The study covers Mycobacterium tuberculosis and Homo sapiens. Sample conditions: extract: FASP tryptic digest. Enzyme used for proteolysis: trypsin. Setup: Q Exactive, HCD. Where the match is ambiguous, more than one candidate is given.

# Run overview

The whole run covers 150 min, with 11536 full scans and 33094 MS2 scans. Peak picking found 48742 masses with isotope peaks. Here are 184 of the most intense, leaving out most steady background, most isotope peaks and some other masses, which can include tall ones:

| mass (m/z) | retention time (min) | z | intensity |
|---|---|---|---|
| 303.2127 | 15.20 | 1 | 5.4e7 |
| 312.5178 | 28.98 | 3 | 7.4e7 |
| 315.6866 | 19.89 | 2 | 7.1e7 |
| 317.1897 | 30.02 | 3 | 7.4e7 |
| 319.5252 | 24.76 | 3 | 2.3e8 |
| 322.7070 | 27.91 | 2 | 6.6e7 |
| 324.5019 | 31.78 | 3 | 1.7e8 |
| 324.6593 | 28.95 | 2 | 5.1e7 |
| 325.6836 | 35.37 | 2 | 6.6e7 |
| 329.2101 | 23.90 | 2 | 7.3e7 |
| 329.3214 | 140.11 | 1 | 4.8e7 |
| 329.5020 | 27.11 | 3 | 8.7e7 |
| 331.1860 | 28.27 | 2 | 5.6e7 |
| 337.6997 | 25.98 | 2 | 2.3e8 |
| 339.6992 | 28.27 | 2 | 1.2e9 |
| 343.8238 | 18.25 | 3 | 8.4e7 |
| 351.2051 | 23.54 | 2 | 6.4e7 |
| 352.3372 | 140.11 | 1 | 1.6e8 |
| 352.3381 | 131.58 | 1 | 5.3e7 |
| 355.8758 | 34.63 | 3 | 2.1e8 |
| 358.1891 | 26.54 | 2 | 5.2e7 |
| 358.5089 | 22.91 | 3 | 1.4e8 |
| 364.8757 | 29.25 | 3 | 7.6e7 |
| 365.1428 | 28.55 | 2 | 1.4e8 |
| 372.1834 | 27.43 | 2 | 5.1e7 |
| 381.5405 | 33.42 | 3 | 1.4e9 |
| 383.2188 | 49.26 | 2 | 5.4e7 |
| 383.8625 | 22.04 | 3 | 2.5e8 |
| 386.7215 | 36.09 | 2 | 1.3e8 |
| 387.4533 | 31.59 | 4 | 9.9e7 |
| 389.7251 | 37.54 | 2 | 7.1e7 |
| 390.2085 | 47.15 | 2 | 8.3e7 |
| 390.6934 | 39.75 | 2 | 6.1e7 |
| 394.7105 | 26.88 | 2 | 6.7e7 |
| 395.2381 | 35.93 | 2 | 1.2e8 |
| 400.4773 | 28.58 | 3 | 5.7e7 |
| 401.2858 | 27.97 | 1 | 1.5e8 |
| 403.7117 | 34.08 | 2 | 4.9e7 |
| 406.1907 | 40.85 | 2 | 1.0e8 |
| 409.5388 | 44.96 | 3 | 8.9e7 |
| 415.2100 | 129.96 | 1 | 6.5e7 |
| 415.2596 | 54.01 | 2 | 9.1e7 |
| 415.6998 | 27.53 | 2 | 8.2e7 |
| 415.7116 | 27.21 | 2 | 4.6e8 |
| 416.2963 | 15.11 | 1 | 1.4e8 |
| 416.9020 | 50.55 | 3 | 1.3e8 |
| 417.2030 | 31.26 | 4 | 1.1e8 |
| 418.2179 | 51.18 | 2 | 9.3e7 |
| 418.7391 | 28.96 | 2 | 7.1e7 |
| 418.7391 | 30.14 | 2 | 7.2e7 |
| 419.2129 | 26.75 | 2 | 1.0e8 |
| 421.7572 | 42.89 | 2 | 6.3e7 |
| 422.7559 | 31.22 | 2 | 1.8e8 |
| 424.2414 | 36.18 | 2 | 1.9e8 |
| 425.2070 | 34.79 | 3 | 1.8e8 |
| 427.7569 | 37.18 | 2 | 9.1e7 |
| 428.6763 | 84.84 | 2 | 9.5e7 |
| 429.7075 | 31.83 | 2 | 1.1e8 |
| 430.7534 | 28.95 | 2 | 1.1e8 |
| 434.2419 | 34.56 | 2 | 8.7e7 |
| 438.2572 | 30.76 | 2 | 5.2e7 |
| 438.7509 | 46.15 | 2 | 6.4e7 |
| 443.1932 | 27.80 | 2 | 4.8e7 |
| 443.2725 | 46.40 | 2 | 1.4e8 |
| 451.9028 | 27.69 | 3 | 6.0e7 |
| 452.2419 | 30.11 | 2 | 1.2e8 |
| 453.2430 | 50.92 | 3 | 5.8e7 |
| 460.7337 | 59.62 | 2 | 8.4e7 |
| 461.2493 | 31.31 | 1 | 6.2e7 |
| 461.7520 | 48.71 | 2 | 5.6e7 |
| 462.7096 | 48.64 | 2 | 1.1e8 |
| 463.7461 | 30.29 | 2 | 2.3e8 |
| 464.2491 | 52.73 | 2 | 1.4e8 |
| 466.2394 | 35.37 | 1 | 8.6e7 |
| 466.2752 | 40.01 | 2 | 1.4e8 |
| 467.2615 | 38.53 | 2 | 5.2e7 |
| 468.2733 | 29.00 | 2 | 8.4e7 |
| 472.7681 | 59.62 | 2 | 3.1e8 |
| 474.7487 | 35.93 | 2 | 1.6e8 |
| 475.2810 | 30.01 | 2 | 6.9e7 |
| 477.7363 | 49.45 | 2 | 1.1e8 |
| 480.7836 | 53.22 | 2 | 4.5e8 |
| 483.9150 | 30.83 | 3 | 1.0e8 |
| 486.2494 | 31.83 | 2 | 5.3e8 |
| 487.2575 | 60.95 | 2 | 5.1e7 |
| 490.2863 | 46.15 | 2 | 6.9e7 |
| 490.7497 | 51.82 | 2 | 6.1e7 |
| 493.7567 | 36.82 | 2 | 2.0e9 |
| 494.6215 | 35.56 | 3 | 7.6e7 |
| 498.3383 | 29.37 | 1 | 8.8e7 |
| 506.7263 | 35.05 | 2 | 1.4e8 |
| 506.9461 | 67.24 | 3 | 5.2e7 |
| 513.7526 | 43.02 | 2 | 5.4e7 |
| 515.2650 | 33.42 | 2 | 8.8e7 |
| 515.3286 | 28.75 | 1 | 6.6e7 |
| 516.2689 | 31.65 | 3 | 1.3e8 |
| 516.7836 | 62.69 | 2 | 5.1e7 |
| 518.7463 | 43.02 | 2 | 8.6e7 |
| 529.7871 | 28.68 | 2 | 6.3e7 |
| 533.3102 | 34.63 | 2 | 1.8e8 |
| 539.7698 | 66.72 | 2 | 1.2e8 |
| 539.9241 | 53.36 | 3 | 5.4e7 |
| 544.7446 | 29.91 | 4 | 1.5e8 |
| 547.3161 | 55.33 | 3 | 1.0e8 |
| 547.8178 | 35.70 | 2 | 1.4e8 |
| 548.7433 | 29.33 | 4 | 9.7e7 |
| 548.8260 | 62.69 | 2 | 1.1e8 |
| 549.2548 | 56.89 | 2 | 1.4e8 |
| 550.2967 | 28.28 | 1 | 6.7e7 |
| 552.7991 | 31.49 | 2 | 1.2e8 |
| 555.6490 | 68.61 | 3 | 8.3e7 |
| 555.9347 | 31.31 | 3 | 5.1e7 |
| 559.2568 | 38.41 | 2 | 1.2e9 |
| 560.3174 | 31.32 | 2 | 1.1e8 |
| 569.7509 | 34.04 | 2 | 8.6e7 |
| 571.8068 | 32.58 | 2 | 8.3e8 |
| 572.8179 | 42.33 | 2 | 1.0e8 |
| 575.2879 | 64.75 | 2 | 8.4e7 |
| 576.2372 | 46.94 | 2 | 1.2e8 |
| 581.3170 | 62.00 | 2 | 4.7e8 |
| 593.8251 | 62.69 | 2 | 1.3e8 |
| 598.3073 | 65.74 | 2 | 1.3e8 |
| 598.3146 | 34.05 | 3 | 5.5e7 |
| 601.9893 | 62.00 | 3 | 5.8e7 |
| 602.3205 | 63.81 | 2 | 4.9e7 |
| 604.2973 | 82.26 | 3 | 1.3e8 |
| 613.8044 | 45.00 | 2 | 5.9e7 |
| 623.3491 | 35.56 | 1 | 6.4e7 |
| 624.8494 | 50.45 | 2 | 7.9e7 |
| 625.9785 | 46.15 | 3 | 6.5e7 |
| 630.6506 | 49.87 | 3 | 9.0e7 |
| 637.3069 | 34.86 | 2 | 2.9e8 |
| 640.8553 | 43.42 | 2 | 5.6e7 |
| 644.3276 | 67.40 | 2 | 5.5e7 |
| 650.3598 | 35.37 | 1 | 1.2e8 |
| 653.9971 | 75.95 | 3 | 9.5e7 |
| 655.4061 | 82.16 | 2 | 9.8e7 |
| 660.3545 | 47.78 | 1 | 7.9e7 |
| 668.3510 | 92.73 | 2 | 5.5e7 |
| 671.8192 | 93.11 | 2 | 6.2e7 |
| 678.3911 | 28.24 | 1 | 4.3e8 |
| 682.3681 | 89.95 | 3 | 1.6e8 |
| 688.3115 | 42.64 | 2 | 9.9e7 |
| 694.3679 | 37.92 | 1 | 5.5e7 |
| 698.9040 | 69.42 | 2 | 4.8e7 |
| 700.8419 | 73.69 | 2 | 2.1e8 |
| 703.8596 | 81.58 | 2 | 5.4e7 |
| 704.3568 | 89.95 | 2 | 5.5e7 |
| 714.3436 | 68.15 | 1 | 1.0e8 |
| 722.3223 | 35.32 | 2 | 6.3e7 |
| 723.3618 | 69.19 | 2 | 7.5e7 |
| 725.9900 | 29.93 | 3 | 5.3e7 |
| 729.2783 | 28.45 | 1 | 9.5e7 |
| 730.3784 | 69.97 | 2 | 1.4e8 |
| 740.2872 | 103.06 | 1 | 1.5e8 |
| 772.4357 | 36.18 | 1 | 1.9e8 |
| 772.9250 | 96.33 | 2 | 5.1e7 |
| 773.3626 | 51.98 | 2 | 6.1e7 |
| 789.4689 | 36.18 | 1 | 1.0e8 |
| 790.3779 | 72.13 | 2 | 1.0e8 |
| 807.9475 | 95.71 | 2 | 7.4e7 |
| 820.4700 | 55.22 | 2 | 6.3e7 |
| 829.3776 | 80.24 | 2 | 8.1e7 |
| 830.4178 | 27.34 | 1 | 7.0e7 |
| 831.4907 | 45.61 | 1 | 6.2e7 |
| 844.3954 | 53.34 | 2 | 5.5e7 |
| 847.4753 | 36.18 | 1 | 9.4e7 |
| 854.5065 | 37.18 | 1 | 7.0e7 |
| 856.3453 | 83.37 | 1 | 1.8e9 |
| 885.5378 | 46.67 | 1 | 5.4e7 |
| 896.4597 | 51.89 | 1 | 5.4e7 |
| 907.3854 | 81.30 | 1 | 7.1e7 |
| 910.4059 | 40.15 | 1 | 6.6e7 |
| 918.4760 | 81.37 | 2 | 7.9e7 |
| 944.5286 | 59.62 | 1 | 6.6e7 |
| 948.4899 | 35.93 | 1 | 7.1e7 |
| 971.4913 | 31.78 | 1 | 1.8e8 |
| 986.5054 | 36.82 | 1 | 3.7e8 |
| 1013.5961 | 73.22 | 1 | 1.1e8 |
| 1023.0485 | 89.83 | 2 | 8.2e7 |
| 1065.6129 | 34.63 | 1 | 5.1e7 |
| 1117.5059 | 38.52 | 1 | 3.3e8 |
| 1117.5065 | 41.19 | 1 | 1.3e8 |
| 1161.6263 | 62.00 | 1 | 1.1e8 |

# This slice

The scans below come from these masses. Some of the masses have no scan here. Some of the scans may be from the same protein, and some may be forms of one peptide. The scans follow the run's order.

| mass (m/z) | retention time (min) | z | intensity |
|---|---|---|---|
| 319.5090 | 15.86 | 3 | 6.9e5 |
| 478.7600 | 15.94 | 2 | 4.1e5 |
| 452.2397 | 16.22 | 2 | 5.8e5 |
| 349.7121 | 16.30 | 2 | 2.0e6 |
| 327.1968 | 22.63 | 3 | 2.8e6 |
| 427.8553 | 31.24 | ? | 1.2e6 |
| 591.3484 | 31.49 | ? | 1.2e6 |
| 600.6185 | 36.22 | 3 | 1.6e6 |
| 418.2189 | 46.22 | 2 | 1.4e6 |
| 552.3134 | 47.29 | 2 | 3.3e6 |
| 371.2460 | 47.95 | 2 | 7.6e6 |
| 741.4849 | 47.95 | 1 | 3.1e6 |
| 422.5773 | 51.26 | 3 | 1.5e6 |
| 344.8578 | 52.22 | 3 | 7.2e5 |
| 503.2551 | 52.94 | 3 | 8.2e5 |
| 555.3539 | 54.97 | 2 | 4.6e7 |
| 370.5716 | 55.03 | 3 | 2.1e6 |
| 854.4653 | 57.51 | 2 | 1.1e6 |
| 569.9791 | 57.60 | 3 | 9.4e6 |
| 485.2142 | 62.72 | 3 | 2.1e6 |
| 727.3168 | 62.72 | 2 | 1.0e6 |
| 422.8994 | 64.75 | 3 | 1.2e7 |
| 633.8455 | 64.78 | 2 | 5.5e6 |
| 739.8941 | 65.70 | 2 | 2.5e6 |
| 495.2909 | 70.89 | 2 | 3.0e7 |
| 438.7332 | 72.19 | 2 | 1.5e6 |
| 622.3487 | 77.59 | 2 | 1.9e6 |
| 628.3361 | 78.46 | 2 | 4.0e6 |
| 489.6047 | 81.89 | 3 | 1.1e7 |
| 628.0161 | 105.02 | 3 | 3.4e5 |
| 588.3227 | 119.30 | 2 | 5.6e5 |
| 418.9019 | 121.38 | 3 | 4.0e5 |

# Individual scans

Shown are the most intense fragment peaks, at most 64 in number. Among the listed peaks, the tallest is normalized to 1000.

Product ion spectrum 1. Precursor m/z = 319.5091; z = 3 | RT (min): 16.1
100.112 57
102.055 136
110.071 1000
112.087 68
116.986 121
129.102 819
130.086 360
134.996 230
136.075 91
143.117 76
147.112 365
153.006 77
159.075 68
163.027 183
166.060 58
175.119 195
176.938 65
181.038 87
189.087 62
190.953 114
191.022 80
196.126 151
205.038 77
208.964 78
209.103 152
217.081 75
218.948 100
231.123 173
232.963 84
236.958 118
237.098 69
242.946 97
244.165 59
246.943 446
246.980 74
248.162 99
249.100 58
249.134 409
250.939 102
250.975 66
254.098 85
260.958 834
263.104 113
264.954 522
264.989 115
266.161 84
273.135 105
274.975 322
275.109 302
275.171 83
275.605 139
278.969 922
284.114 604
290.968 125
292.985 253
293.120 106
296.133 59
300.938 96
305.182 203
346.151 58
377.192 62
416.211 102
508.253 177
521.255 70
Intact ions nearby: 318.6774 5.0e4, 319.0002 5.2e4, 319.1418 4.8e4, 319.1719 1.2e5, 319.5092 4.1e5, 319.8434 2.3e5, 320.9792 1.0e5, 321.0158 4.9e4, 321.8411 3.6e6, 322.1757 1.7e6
Putative peptide: KHAVSEGTK (confidence 0.99)
Explained peaks:
  147.112 y1
  248.162 y2
  305.182 y3
  521.255 y5
  231.123 y7(3+)
  266.161 b2
  129.102 y1-H2O
  130.086 y1-NH3
  416.211 y4-H2O
  209.103 y4-NH3(2+)
  249.134 b2-NH3
  102.055 imm. E
  110.071 imm. H

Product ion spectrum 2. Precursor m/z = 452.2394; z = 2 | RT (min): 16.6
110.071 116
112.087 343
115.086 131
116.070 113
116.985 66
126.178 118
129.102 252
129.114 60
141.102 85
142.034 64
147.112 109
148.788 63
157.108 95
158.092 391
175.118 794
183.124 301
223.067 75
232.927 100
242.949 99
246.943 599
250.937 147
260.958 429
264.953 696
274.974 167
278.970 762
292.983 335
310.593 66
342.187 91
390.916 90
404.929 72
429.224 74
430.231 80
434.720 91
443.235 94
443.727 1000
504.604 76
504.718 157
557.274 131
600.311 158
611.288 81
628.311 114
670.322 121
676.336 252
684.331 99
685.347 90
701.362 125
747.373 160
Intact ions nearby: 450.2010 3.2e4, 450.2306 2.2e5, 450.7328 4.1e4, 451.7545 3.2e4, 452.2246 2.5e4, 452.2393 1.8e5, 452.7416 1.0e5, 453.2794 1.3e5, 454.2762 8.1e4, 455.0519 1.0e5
Putative peptide: RANSAGATR (confidence 0.99)
Explained peaks:
  175.118 y1
  676.336 y7
  747.373 y8
  342.187 b3
  429.224 b4
  557.274 b6
  628.311 b7
  157.108 y1-H2O
  158.092 y1-NH3
  611.288 b7-NH3
  129.114 a1
  443.235 p-H2O(2+)
  443.727 p-NH3(2+)
  112.087 imm. R-NH3

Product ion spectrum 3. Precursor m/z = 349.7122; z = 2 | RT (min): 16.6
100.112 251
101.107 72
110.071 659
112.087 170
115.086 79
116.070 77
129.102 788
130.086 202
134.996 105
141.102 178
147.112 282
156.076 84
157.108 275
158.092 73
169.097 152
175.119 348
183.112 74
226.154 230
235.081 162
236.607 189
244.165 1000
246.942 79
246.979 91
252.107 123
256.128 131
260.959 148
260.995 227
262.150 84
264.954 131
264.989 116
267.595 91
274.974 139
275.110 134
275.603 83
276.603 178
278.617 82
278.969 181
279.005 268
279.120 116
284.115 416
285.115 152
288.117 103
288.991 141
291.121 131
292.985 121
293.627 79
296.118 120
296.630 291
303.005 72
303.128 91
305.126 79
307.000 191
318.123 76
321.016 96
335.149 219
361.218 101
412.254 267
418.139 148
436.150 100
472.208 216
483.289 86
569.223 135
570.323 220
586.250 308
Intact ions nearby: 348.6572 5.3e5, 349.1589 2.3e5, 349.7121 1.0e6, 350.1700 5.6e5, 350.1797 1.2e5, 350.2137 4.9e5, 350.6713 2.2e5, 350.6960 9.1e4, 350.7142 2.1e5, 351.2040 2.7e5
Putative peptide: KSAPAPK (confidence 0.98)
Explained peaks:
  147.112 y1
  244.165 y2
  412.254 y4
  483.289 y5
  570.323 y6
  129.102 y1-H2O
  130.086 y1-NH3
  226.154 y2-H2O
  101.107 a1

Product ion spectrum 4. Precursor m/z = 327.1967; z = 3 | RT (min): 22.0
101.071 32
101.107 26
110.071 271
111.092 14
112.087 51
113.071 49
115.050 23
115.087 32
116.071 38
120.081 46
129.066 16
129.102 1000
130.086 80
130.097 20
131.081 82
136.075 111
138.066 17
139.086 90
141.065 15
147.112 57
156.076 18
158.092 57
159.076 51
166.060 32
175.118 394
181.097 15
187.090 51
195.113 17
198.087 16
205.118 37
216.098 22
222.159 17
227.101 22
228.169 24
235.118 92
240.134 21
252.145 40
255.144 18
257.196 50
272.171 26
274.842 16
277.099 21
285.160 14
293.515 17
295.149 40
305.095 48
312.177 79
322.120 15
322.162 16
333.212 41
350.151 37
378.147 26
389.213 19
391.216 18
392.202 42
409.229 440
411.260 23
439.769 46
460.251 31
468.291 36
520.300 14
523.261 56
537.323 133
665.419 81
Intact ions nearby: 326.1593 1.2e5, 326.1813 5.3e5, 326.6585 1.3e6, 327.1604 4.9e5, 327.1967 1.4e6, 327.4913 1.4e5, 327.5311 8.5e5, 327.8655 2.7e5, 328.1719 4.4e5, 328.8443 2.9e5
Putative peptide: TGGVKKPHR (confidence 0.99)
Explained peaks:
  175.118 y1
  312.177 y2
  409.229 y3
  205.118 y3(2+)
  537.323 y4
  665.419 y5
  333.212 y5(2+)
  411.260 y7(2+)
  439.769 y8(2+)
  293.515 y8(3+)
  159.076 b2
  216.098 b3
  158.092 y1-NH3
  295.149 y2-NH3
  391.216 y3-H2O
  392.202 y3-NH3
  520.300 y4-NH3
  141.065 b2-H2O
  198.087 b3-H2O
  131.081 a2
  115.050 internal GG
  228.169 internal VK
  235.118 internal PH
  257.196 internal KK
  101.107 imm. K
  110.071 imm. H
  112.087 imm. R-NH3

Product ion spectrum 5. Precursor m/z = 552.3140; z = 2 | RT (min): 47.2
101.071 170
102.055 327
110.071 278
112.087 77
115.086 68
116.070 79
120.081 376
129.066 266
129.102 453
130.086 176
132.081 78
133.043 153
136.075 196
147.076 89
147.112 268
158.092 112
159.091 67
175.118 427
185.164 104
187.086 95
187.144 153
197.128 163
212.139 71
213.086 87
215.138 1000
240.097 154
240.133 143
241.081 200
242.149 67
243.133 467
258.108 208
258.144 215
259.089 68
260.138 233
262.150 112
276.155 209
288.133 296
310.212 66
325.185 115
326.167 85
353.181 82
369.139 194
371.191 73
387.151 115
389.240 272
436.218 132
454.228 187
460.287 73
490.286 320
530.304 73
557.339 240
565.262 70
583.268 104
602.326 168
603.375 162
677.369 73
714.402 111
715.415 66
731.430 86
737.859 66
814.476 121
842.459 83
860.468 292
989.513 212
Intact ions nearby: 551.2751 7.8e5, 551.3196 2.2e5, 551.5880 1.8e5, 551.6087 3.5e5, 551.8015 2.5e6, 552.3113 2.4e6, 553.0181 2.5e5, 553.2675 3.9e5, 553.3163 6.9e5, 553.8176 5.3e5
Putative peptide: TLWTAKLDR (confidence 0.30) or something unlisted (confidence 0.70)
Explained peaks:
  175.118 y1
  215.138 b2
  814.476 b7
  158.092 y1-NH3
  197.128 b2-H2O
  187.144 a2
  112.087 imm. R-NH3
  159.091 imm. W

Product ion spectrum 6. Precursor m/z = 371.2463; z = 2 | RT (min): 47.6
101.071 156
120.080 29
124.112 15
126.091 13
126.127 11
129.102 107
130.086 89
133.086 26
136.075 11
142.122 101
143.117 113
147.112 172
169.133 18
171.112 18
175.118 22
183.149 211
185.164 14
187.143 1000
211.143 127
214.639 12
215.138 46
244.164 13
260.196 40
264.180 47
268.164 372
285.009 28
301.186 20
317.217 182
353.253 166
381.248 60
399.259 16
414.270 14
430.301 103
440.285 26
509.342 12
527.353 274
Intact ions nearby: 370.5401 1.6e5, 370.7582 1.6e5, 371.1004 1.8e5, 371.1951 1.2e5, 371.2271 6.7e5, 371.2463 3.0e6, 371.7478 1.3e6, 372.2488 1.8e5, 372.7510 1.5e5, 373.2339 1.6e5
Putative peptide: TIPLGIK (confidence 0.99)
Explained peaks:
  147.112 y1
  260.196 y2
  317.217 y3
  430.301 y4
  527.353 y5
  264.180 y5(2+)
  215.138 b2
  129.102 y1-H2O
  130.086 y1-NH3
  187.143 a2
  143.117 internal LG-CO
  171.112 internal LG
  183.149 internal IP-CO
  211.143 internal IP
  268.164 internal PLG
  381.248 internal IPLG

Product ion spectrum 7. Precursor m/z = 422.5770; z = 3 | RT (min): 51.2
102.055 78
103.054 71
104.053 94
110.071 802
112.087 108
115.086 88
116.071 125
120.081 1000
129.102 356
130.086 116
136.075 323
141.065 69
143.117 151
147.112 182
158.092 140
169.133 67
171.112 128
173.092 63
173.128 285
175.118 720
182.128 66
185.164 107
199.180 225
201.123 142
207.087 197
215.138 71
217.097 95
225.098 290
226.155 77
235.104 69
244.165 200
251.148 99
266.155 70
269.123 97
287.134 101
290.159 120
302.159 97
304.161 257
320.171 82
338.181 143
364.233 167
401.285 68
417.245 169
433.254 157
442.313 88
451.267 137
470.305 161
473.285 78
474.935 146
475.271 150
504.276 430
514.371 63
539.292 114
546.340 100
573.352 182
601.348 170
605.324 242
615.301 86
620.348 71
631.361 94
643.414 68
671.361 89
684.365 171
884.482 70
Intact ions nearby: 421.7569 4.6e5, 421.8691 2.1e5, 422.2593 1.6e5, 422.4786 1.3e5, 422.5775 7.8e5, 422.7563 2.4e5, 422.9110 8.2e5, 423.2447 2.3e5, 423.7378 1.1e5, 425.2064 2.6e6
Putative peptide: LIHSLPTSLER (confidence 0.99)
Explained peaks:
  175.118 y1
  304.161 y2
  417.245 y3
  504.276 y4
  605.324 y5
  364.233 b3
  451.267 b4
  158.092 y1-NH3
  287.134 y2-NH3
  684.365 y6-H2O
  884.482 y8-H2O
  433.254 b4-H2O
  546.340 b5-H2O
  199.180 a2
  320.171 internal IHS-H2O
  338.181 internal IHS
  102.055 imm. E
  110.071 imm. H
  112.087 imm. R-NH3

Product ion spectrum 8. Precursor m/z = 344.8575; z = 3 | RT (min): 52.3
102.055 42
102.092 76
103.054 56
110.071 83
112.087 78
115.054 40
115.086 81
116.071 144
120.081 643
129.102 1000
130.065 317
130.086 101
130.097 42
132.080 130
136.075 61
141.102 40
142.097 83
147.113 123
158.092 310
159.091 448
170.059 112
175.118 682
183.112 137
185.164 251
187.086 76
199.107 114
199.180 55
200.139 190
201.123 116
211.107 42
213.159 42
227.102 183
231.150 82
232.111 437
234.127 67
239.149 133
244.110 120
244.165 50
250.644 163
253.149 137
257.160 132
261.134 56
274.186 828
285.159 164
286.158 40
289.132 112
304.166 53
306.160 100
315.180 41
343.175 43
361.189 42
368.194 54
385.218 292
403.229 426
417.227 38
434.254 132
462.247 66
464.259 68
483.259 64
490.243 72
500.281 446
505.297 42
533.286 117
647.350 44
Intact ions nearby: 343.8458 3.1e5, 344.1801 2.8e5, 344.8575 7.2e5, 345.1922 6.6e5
Putative peptide: AKWFPEVR (confidence 0.98)
Explained peaks:
  175.118 y1
  274.186 y2
  403.229 y3
  500.281 y4
  250.644 y4(2+)
  647.350 y5
  200.139 b2
  533.286 b4
  158.092 y1-NH3
  257.160 y2-NH3
  385.218 y3-H2O
  483.259 y4-NH3
  183.112 b2-NH3
  199.107 internal PE-CO
  227.102 internal PE
  315.180 internal KW
  462.247 internal KWF
  102.055 imm. E
  112.087 imm. R-NH3
  120.081 imm. F
  159.091 imm. W

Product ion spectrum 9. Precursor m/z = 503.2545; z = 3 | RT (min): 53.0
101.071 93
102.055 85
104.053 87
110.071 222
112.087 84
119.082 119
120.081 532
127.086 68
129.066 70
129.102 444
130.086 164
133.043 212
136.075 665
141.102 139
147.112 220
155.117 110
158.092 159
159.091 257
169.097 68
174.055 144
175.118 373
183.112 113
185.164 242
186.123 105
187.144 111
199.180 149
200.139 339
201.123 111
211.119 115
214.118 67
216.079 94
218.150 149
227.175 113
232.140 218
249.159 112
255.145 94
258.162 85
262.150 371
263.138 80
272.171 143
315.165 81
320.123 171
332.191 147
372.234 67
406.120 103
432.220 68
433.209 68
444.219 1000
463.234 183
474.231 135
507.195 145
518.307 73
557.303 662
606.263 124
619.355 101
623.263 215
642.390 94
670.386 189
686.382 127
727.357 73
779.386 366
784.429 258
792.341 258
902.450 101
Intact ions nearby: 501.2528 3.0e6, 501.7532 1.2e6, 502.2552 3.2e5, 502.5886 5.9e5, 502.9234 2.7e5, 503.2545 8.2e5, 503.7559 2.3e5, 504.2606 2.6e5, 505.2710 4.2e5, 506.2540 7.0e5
Putative peptide: ARTDLLNVC(cam)MNAK at M+2 (confidence 0.90)
Explained peaks:
  147.112 y1
  218.150 y2
  332.191 y3
  463.234 y4
  623.263 y5
  444.219 b4
  557.303 b5
  670.386 b6
  784.429 b7
  129.102 y1-H2O
  130.086 y1-NH3
  200.139 y2-H2O
  201.123 y2-NH3
  315.165 y3-NH3
  211.119 b2-NH3
  642.390 a6
  406.120 internal C(cam)MN
  104.053 imm. M
  112.087 imm. R-NH3
  133.043 imm. C(cam)

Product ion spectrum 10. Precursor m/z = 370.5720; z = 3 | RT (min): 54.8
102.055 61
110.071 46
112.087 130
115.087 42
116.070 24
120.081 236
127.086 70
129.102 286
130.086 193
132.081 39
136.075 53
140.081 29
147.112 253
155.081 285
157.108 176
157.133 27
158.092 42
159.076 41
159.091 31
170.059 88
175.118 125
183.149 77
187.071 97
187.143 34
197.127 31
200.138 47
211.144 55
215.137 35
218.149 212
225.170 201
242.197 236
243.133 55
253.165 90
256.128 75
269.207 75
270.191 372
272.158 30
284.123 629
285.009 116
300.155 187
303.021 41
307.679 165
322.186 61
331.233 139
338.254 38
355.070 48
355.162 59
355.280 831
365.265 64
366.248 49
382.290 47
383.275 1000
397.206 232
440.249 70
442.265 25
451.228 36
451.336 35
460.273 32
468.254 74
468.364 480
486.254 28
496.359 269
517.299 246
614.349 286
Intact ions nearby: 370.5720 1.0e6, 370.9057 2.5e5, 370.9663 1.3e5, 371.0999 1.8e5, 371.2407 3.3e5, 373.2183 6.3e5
Putative peptide: RLLLPGELAK (confidence 0.99)
Explained peaks:
  147.112 y1
  218.149 y2
  331.233 y3
  460.273 y4
  517.299 y5
  614.349 y6
  307.679 y6(2+)
  270.191 b2
  383.275 b3
  496.359 b4
  129.102 y1-H2O
  130.086 y1-NH3
  200.138 y2-H2O
  442.265 y4-H2O
  253.165 b2-NH3
  127.086 b2-NH3(2+)
  365.265 b3-H2O
  366.248 b3-NH3
  242.197 a2
  355.280 a3
  468.364 a4
  155.081 internal PG
  159.076 internal GE-CO
  183.149 internal LP-CO
  187.071 internal GE
  211.144 internal LP
  215.137 internal EL-CO
  243.133 internal EL
  284.123 internal PGE
  300.155 internal GEL
  397.206 internal LPGE
  102.055 imm. E
  112.087 imm. R-NH3

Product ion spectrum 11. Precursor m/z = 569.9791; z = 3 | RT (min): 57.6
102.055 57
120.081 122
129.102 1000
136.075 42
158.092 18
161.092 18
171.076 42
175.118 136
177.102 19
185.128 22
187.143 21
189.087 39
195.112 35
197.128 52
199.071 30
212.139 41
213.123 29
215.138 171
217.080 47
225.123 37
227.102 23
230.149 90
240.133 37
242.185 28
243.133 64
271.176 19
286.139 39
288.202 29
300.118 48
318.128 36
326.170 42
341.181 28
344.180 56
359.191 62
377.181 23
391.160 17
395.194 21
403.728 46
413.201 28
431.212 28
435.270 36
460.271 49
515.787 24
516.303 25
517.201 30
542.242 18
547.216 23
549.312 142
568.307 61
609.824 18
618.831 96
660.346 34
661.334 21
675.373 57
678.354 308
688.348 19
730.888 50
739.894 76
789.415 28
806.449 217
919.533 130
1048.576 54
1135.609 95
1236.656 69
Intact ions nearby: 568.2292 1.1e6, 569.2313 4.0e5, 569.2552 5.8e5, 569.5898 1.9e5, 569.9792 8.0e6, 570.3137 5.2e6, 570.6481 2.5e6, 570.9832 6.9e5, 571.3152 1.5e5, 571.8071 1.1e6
Putative peptide: TKELTSELKENFIR (confidence 0.99)
Explained peaks:
  175.118 y1
  288.202 y2
  435.270 y3
  549.312 y4
  678.354 y5
  806.449 y6
  403.728 y6(2+)
  919.533 y7
  460.271 y7(2+)
  1048.576 y8
  1135.609 y9
  568.307 y9(2+)
  1236.656 y10
  618.831 y10(2+)
  675.373 y11(2+)
  739.894 y12(2+)
  230.149 b2
  359.191 b3
  515.787 b9(2+)
  158.092 y1-NH3
  271.176 y2-NH3
  661.334 y5-NH3
  789.415 y6-NH3
  609.824 y10-H2O(2+)
  730.888 y12-H2O(2+)
  212.139 b2-H2O
  213.123 b2-NH3
  341.181 b3-H2O
  161.092 internal TS-CO
  171.076 internal TS-H2O
  187.143 internal LT-CO
  189.087 internal TS
  197.128 internal LT-H2O
  199.071 internal SE-H2O
  215.138 internal LT
  217.080 internal SE
  225.123 internal EL-H2O
  242.185 internal LK
  243.133 internal EL
  300.118 internal TSE-H2O
  318.128 internal TSE
  326.170 internal ELT-H2O
  344.180 internal ELT
  391.160 internal ENF
  431.212 internal ELTS
  102.055 imm. E
  120.081 imm. F

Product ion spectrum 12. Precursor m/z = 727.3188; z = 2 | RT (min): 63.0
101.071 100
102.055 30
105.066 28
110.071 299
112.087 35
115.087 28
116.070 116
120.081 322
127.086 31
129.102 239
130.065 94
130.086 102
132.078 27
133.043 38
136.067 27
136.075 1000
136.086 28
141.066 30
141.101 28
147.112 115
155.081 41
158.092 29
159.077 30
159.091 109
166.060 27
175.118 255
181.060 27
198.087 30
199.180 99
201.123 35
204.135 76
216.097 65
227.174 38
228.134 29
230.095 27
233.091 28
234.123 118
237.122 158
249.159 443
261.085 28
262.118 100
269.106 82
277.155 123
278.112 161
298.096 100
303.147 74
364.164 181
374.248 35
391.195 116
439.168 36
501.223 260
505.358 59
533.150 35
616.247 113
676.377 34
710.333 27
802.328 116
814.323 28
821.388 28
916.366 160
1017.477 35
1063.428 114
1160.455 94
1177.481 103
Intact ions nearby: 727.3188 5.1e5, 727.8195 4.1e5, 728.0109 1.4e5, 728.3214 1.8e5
Putative peptide: LYNFNWDHC(cam)GK (confidence 0.99)
Explained peaks:
  147.112 y1
  204.135 y2
  364.164 y3
  501.223 y4
  616.247 y5
  802.328 y6
  916.366 y7
  1063.428 y8
  1177.481 y9
  277.155 b2
  391.195 b3
  129.102 y1-H2O
  130.086 y1-NH3
  1160.455 y9-NH3
  249.159 a2
  234.123 internal NF-CO
  262.118 internal NF
  278.112 internal YN
  298.096 internal HC(cam)
  439.168 internal WDH
  110.071 imm. H
  120.081 imm. F
  133.043 imm. C(cam)
  136.075 imm. Y
  159.091 imm. W

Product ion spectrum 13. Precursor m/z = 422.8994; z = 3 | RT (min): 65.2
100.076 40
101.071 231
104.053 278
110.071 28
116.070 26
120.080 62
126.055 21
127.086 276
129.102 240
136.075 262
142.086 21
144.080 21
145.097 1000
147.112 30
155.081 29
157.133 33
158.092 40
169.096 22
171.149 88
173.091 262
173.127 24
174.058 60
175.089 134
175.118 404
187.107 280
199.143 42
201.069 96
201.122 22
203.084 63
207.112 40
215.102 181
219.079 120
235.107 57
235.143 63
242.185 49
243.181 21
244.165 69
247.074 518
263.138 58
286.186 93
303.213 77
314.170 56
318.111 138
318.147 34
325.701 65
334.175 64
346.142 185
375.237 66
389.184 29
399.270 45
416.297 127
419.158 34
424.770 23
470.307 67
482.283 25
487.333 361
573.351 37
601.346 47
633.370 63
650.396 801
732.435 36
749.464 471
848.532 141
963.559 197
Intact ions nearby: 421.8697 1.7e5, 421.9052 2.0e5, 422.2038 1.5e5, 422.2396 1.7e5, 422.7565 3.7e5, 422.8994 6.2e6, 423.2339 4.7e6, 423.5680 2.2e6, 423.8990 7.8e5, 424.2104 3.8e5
Putative peptide: TAMDVVYALKR (confidence 0.99)
Explained peaks:
  175.118 y1
  303.213 y2
  416.297 y3
  487.333 y4
  650.396 y5
  325.701 y5(2+)
  749.464 y6
  375.237 y6(2+)
  848.532 y7
  424.770 y7(2+)
  963.559 y8
  482.283 y8(2+)
  173.091 b2
  419.158 b4
  158.092 y1-NH3
  286.186 y2-NH3
  399.270 y3-NH3
  470.307 y4-NH3
  633.370 y5-NH3
  732.435 y6-NH3
  155.081 b2-H2O
  145.097 a2
  171.149 internal VV-CO
  175.089 internal AM-CO
  187.107 internal DV-CO
  199.143 internal VV
  203.084 internal AM
  207.112 internal YA-CO
  215.102 internal DV
  219.079 internal MD-CO
  235.107 internal YA
  235.143 internal VY-CO
  242.185 internal LK
  247.074 internal MD
  263.138 internal VY
  314.170 internal DVV
  318.111 internal AMD
  334.175 internal VYA
  346.142 internal MDV
  104.053 imm. M
  136.075 imm. Y

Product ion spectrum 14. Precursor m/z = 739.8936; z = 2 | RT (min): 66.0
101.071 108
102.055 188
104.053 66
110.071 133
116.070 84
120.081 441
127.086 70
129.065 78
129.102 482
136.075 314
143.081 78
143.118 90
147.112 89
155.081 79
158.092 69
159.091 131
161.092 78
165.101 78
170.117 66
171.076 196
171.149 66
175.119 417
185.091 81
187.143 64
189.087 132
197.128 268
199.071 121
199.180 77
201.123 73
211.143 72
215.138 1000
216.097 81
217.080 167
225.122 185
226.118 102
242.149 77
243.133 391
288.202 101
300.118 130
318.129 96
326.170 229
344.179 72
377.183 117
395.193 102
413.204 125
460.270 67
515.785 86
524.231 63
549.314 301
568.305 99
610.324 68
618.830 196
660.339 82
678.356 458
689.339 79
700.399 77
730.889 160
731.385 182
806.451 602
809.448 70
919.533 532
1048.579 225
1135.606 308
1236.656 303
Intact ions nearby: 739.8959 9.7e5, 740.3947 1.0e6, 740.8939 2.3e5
Against scan 11, the neutral mass is about 229.14 Da lighter. The peaks in common include scan 11's y6, y7, y7(2+), y8, y9, y9(2+), y10 and y10(2+).
Putative peptide: ELTSELKENFIR (confidence 0.99)
Explained peaks:
  175.119 y1
  288.202 y2
  549.314 y4
  678.356 y5
  806.451 y6
  919.533 y7
  460.270 y7(2+)
  1048.579 y8
  1135.606 y9
  568.305 y9(2+)
  1236.656 y10
  618.830 y10(2+)
  243.133 b2
  344.179 b3
  158.092 y1-NH3
  660.339 y5-H2O
  515.785 y8-H2O(2+)
  610.324 y10-NH3(2+)
  225.122 b2-H2O
  326.170 b3-H2O
  413.204 b4-H2O
  102.055 a1
  215.138 a2
  730.889 p-H2O(2+)
  731.385 p-NH3(2+)
  161.092 internal TS-CO
  171.076 internal TS-H2O
  189.087 internal TS
  199.071 internal SE-H2O
  217.080 internal SE
  300.118 internal TSE-H2O
  318.129 internal TSE
  120.081 imm. F

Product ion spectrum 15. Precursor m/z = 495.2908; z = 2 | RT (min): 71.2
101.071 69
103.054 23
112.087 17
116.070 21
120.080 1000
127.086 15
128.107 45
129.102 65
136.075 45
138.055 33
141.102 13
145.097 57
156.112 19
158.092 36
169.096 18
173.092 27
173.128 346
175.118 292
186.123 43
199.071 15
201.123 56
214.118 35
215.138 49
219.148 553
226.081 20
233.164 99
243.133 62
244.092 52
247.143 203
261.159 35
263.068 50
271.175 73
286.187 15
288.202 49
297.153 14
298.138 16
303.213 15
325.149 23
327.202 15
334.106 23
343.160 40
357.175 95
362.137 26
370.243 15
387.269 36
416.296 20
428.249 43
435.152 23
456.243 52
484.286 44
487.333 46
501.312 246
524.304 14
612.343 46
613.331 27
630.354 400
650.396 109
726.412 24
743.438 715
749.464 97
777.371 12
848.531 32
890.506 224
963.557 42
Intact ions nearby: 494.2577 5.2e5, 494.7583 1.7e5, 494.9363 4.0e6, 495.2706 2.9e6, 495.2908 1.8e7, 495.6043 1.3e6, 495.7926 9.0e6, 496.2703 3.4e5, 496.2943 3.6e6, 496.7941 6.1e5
Putative peptide: VFLENVIR (confidence 0.99)
Explained peaks:
  175.118 y1
  288.202 y2
  387.269 y3
  501.312 y4
  630.354 y5
  743.438 y6
  890.506 y7
  247.143 b2
  158.092 y1-NH3
  271.175 y2-NH3
  370.243 y3-NH3
  484.286 y4-NH3
  612.343 y5-H2O
  613.331 y5-NH3
  726.412 y6-NH3
  219.148 a2
  186.123 internal NV-CO
  214.118 internal NV
  215.138 internal LE-CO
  226.081 internal EN-H2O
  233.164 internal FL-CO
  243.133 internal LE
  244.092 internal EN
  261.159 internal FL
  325.149 internal ENV-H2O
  327.202 internal NVI
  343.160 internal ENV
  357.175 internal LEN
  456.243 internal LENV
  112.087 imm. R-NH3
  120.080 imm. F
Further peaks fit a co-eluting peptide: TVTAM(ox)DVVYALKR, 3+, precursor 494.94. Ions: b2 201.123, y2 303.213, y3 416.296, y4 487.333, y5 650.396, y6 749.464, y7 848.531, y8 963.557

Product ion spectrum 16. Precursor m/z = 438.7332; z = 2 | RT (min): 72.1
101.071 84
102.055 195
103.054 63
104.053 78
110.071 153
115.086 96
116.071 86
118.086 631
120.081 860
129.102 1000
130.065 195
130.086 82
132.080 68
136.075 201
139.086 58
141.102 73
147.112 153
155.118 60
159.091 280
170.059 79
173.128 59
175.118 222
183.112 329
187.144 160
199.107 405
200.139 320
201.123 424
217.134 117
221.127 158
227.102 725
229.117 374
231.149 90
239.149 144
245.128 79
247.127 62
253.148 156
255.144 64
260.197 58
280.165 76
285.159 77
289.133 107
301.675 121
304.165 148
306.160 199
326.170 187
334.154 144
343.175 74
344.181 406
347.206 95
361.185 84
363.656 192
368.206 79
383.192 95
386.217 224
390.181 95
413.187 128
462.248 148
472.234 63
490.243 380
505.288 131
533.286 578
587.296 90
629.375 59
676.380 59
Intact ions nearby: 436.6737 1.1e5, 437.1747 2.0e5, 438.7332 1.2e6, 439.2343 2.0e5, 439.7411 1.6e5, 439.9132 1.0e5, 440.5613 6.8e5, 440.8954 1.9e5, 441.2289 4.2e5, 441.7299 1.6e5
Relative to scan 8, the neutral mass is about 156.10 Da lighter. Shared peaks include scan 8's b2 and b4. Shifted by that mass: scan 8's y2 to 118.086 (y1 here), y3 to 247.127 (y2 here), y4 to 344.181 (y3 here).
Putative peptide: AKWFPEV (confidence 0.95)
Explained peaks:
  118.086 y1
  247.127 y2
  344.181 y3
  200.139 b2
  386.217 b3
  533.286 b4
  229.117 y2-H2O
  326.170 y3-H2O
  183.112 b2-NH3
  368.206 b3-H2O
  505.288 a4
  462.248 internal KWF
  102.055 imm. E
  120.081 imm. F
  159.091 imm. W

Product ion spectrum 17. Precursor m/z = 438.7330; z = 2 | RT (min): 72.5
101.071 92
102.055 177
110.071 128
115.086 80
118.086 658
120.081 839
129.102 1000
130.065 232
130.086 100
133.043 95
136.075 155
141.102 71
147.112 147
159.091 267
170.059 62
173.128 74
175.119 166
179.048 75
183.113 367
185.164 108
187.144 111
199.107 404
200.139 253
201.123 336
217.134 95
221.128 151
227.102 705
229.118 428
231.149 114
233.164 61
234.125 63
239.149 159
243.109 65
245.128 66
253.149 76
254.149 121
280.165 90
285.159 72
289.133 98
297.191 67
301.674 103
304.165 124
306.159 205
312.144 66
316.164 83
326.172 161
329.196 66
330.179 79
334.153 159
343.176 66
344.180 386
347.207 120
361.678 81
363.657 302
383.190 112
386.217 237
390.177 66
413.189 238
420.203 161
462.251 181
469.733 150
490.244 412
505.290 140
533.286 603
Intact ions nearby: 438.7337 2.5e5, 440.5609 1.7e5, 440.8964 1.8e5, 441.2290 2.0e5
Same precursor as scan 16 and at about the same time. Recurring here: that scan's b2, b3, b4, y1 and y3.
Putative peptide: AKWFPEV (confidence 0.70) or something unlisted (confidence 0.30)
Explained peaks:
  118.086 y1
  344.180 y3
  200.139 b2
  386.217 b3
  533.286 b4
  229.118 y2-H2O
  326.172 y3-H2O
  183.113 b2-NH3
  505.290 a4
  462.251 internal KWF
  102.055 imm. E
  120.081 imm. F
  159.091 imm. W

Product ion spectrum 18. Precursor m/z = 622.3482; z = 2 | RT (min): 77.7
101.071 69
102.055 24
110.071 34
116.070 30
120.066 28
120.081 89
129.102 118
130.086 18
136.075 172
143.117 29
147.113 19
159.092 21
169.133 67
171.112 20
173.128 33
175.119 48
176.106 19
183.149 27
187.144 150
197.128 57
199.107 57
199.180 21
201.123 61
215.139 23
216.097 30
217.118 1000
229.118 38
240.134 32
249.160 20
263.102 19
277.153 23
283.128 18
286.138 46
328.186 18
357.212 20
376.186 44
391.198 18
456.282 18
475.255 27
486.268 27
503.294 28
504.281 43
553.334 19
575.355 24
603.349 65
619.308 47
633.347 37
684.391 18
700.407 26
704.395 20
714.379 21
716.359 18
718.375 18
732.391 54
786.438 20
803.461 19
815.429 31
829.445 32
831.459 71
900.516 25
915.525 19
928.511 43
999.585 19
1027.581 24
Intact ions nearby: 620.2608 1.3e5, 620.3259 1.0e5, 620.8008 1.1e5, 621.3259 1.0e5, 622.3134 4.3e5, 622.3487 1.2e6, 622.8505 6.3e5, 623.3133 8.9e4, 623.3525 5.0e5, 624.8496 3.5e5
Putative peptide: VEKFDLVPVPT (confidence 0.99)
Explained peaks:
  120.066 y1
  217.118 y2
  229.118 b2
  357.212 b3
  504.281 b4
  619.308 b5
  732.391 b6
  831.459 b7
  928.511 b8
  1027.581 b9
  102.055 y1-H2O
  199.107 y2-H2O
  486.268 b4-H2O
  714.379 b6-H2O
  201.123 a2
  704.395 a6
  803.461 a7
  900.516 a8
  999.585 a9
  169.133 internal VP-CO
  197.128 internal VP
  263.102 internal FD
  328.186 internal DLV
  376.186 internal FDL
  391.198 internal KFD
  475.255 internal FDLV
  120.081 imm. F

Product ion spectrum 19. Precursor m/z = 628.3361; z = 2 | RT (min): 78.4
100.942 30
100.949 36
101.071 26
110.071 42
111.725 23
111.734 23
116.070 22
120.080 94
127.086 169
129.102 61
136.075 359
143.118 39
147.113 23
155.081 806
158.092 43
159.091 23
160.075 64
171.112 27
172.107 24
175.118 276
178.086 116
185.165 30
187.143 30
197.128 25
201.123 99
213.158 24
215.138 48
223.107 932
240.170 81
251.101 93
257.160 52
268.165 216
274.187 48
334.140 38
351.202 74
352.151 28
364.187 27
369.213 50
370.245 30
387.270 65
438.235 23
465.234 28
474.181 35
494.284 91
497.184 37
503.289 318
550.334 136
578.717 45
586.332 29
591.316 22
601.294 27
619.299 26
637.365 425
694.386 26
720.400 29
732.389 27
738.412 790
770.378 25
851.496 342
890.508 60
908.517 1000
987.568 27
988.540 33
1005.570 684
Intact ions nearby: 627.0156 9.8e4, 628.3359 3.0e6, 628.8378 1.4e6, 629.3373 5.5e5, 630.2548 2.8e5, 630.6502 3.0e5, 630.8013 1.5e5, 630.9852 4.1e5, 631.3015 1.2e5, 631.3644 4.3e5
Putative peptide: SYPGLTSYLVR (confidence 0.99)
Explained peaks:
  175.118 y1
  274.187 y2
  387.270 y3
  550.334 y4
  637.365 y5
  738.412 y6
  851.496 y7
  908.517 y8
  1005.570 y9
  503.289 y9(2+)
  251.101 b2
  158.092 y1-NH3
  257.160 y2-NH3
  370.245 y3-NH3
  720.400 y6-H2O
  890.508 y8-H2O
  987.568 y9-H2O
  988.540 y9-NH3
  494.284 y9-H2O(2+)
  601.294 b6-H2O
  223.107 a2
  127.086 internal PG-CO
  143.118 internal GL-CO
  155.081 internal PG
  171.112 internal GL
  185.165 internal LV-CO
  187.143 internal LT-CO
  197.128 internal LT-H2O
  213.158 internal LV
  215.138 internal LT
  268.165 internal PGL
  334.140 internal TSY-H2O
  352.151 internal TSY
  364.187 internal SYL
  369.213 internal PGLT
  465.234 internal LTSY
  136.075 imm. Y

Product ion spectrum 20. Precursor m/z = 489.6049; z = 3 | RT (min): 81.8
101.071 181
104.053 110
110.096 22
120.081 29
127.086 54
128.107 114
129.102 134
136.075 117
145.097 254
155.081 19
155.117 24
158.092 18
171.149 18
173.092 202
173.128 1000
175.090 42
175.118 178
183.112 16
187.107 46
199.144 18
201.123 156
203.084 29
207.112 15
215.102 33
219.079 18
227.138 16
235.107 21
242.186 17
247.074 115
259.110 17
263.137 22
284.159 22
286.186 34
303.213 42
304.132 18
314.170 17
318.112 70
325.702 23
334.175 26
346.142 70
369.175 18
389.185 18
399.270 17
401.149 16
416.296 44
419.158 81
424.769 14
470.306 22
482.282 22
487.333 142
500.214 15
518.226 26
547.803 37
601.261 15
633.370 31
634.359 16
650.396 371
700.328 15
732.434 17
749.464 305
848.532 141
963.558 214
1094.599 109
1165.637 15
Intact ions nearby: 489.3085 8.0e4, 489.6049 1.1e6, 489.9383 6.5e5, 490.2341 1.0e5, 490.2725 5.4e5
Relative to scan 13, the neutral mass is about 200.12 Da heavier. The peaks in common include scan 13's y4, y5, y5(2+), y6, y7, y7(2+), y8 and y8(2+).
Putative peptide: TVTAMDVVYALKR (confidence 0.99)
Explained peaks:
  175.118 y1
  303.213 y2
  416.296 y3
  487.333 y4
  650.396 y5
  325.702 y5(2+)
  749.464 y6
  848.532 y7
  424.769 y7(2+)
  963.558 y8
  482.282 y8(2+)
  1094.599 y9
  547.803 y9(2+)
  1165.637 y10
  201.123 b2
  158.092 y1-NH3
  286.186 y2-NH3
  399.270 y3-NH3
  470.306 y4-NH3
  633.370 y5-NH3
  732.434 y6-NH3
  183.112 b2-H2O
  284.159 b3-H2O
  601.261 b6-H2O
  700.328 b7-H2O
  173.128 a2
  145.097 internal TA-CO
  155.081 internal TA-H2O
  171.149 internal VV-CO
  173.092 internal TA
  175.090 internal AM-CO
  187.107 internal DV-CO
  199.144 internal VV
  203.084 internal AM
  207.112 internal YA-CO
  215.102 internal DV
  219.079 internal MD-CO
  235.107 internal YA
  242.186 internal LK
  247.074 internal MD
  263.137 internal VY
  304.132 internal TAM
  314.170 internal DVV
  318.112 internal AMD
  334.175 internal VYA
  346.142 internal MDV
  419.158 internal TAMD
  104.053 imm. M
  136.075 imm. Y

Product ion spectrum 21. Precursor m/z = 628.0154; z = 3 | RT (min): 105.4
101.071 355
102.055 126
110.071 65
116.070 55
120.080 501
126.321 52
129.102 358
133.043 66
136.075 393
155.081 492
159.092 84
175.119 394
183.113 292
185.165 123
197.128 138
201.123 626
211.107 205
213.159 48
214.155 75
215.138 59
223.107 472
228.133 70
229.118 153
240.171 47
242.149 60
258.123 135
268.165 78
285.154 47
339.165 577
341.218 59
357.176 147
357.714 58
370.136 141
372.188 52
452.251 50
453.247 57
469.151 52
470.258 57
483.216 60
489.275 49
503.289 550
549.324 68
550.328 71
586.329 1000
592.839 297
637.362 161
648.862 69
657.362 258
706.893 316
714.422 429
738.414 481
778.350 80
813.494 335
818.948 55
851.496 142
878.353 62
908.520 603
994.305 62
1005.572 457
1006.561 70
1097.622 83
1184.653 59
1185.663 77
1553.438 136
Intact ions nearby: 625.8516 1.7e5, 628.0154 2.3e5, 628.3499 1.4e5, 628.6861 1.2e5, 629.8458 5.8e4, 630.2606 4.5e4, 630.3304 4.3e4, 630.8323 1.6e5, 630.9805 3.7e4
Against scan 19, the neutral mass is about 626.37 Da heavier. Shared peaks include that scan's y1, y4, y5, y6, y7, y8, y9 and y9(2+).
Putative peptide: TLGNIKSYPGLTSYLVR (confidence 0.99)
Explained peaks:
  175.119 y1
  550.328 y4
  637.362 y5
  738.414 y6
  851.496 y7
  908.520 y8
  1005.572 y9
  503.289 y9(2+)
  215.138 b2
  357.714 b7(2+)
  197.128 b2-H2O
  268.165 internal PGL
  285.154 internal LGN
  136.075 imm. Y

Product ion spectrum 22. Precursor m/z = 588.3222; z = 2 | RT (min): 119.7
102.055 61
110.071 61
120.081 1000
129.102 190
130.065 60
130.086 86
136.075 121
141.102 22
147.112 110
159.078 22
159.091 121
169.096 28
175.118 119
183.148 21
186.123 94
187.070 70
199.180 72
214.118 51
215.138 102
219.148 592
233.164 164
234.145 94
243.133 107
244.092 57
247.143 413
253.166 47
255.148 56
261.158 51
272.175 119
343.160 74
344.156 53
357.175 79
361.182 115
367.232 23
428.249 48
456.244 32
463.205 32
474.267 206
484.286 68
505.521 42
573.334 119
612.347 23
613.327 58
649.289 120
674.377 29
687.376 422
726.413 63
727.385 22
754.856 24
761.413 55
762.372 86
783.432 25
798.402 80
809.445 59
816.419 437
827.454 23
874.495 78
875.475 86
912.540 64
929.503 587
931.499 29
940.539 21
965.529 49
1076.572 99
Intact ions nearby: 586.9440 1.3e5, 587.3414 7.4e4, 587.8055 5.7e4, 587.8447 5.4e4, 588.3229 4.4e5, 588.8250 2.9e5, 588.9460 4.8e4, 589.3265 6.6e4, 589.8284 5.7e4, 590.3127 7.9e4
Against scan 15, this peptide measures about 186.06 Da heavier. Shared peaks include scan 15's b2. Moved by the same mass: scan 15's y1 to 361.182 (y3 here), y2 to 474.267 (y4 here), y3 to 573.334 (y5 here), y4 to 687.376 (y6 here), y5 to 816.419 (y7 here).
Putative peptide: VFLENVIRDA (confidence 0.99)
Explained peaks:
  361.182 y3
  474.267 y4
  573.334 y5
  687.376 y6
  816.419 y7
  929.503 y8
  1076.572 y9
  247.143 b2
  187.070 y2-H2O
  344.156 y3-NH3
  798.402 y7-H2O
  219.148 a2
  186.123 internal NV-CO
  214.118 internal NV
  215.138 internal LE-CO
  233.164 internal FL-CO
  243.133 internal LE
  244.092 internal EN
  261.158 internal FL
  343.160 internal ENV
  357.175 internal LEN
  456.244 internal LENV
  484.286 internal VIRD
  102.055 imm. E
  120.081 imm. F

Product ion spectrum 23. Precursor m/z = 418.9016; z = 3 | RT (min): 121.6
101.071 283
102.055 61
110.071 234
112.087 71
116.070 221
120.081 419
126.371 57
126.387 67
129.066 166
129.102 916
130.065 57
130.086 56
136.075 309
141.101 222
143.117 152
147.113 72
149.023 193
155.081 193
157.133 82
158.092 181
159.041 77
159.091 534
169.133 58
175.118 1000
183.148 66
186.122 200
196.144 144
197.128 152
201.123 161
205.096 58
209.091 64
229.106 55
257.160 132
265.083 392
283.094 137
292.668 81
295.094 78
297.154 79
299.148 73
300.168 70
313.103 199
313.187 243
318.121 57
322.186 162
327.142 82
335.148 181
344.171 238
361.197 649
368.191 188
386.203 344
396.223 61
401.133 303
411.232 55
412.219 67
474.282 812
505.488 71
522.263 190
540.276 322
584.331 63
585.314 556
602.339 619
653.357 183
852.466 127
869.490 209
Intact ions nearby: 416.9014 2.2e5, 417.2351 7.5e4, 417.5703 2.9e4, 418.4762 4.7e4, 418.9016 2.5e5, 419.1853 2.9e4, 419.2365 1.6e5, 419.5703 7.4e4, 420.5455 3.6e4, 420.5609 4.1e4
Putative peptide: AGKEPGLQIWR (confidence 0.99)
Explained peaks:
  175.118 y1
  361.197 y2
  474.282 y3
  602.339 y4
  869.490 y7
  129.066 b2
  257.160 b3
  386.203 b4
  540.276 b6
  653.357 b7
  158.092 y1-NH3
  344.171 y2-NH3
  584.331 y4-H2O
  585.314 y4-NH3
  852.466 y7-NH3
  120.081 b3-H2O(2+)
  368.191 b4-H2O
  522.263 b6-H2O
  101.071 a2
  155.081 internal PG
  186.122 internal GK
  300.168 internal IW
  396.223 internal PGLQ
  412.219 internal GKEP
  102.055 imm. E
  112.087 imm. R-NH3
  159.091 imm. W

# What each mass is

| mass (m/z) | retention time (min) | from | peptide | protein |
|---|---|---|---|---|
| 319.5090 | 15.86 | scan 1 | KHAVSEGTK | H2BC5 (or a close relative) |
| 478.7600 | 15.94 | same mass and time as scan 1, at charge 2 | KHAVSEGTK | H2BC5 (or a close relative) |
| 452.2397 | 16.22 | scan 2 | RANSAGATR | GSN |
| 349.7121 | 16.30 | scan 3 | KSAPAPK | H2BC5 (or a close relative) |
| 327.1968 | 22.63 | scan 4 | TGGVKKPHR | H3-3A (or a close relative) |
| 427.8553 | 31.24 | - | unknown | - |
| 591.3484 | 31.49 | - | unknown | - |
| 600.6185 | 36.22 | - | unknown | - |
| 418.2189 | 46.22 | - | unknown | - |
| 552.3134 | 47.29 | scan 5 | TLWTAKLDR (only a guess) | TMEM132A, if the peptide is right |
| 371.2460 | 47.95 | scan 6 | TIPLGIK | BPIFA1 |
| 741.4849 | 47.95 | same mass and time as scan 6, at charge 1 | TIPLGIK | BPIFA1 |
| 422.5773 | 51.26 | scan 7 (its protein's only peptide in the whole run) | LIHSLPTSLER | FPR2 (rests on one peptide) |
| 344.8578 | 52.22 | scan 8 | AKWFPEVR | RAC2 |
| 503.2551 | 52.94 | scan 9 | ARTDLLNVC(cam)MNAK at M+2 | FOLR3 |
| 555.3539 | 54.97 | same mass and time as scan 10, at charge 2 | RLLLPGELAK | H2BC5 (or a close relative) |
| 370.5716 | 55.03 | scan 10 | RLLLPGELAK | H2BC5 (or a close relative) |
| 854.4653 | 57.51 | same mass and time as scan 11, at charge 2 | TKELTSELKENFIR | LCN2 |
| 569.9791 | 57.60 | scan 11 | TKELTSELKENFIR | LCN2 |
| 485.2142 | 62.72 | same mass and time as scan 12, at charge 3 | LYNFNWDHC(cam)GK | FOLR3 (or a close relative) |
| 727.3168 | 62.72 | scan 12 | LYNFNWDHC(cam)GK | FOLR3 (or a close relative) |
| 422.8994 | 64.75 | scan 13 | TAMDVVYALKR | H4C1 |
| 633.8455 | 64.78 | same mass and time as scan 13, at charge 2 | TAMDVVYALKR | H4C1 |
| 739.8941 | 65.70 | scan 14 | ELTSELKENFIR | LCN2 |
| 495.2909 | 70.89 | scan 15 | VFLENVIR | H4C1 |
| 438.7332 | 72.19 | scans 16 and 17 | AKWFPEV | RAC2 |
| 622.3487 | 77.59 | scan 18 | VEKFDLVPVPT | GSN |
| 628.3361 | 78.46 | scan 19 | SYPGLTSYLVR | LCN2 |
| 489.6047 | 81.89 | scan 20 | TVTAMDVVYALKR | H4C1 |
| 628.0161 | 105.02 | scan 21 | TLGNIKSYPGLTSYLVR | LCN2 |
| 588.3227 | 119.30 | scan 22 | VFLENVIRDA | H4C1 |
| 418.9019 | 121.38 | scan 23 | AGKEPGLQIWR | GSN |

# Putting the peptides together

- Scans 1, 3 and 10: 3 peptides of Histone H2B type 1-D (H2BC5, P58876). These scans cover residues 6-12 and 100-117 of its 126 residues. Each could also come from a close relative.
- Scans 2, 18 and 23: 3 peptides of Gelsolin (GSN, P06396). These scans cover residues 62-83 and 569-577 of its 782 residues.
- Scans 8 and 16: 2 peptides of Ras-related C3 botulinum toxin substrate 2 (RAC2, P15153). These scans cover residues 95-102 of its 192 residues. Scan 17 may belong here too.
- Scans 9 and 12: 2 peptides of Folate receptor gamma (FOLR3, P41439). These scans cover residues 29-41 and 81-91 of its 245 residues. 1 of the peptides could also come from a close relative.
- Scans 11, 14, 19 and 21: 4 peptides of Neutrophil gelatinase-associated lipocalin (LCN2, P80188). These scans cover residues 113-129 and 161-174 of its 198 residues.
- Scans 13, 15, 20 and 22: 4 peptides of Histone H4 (H4C1, P62805). These scans cover residues 61-70 and 81-93 of its 103 residues.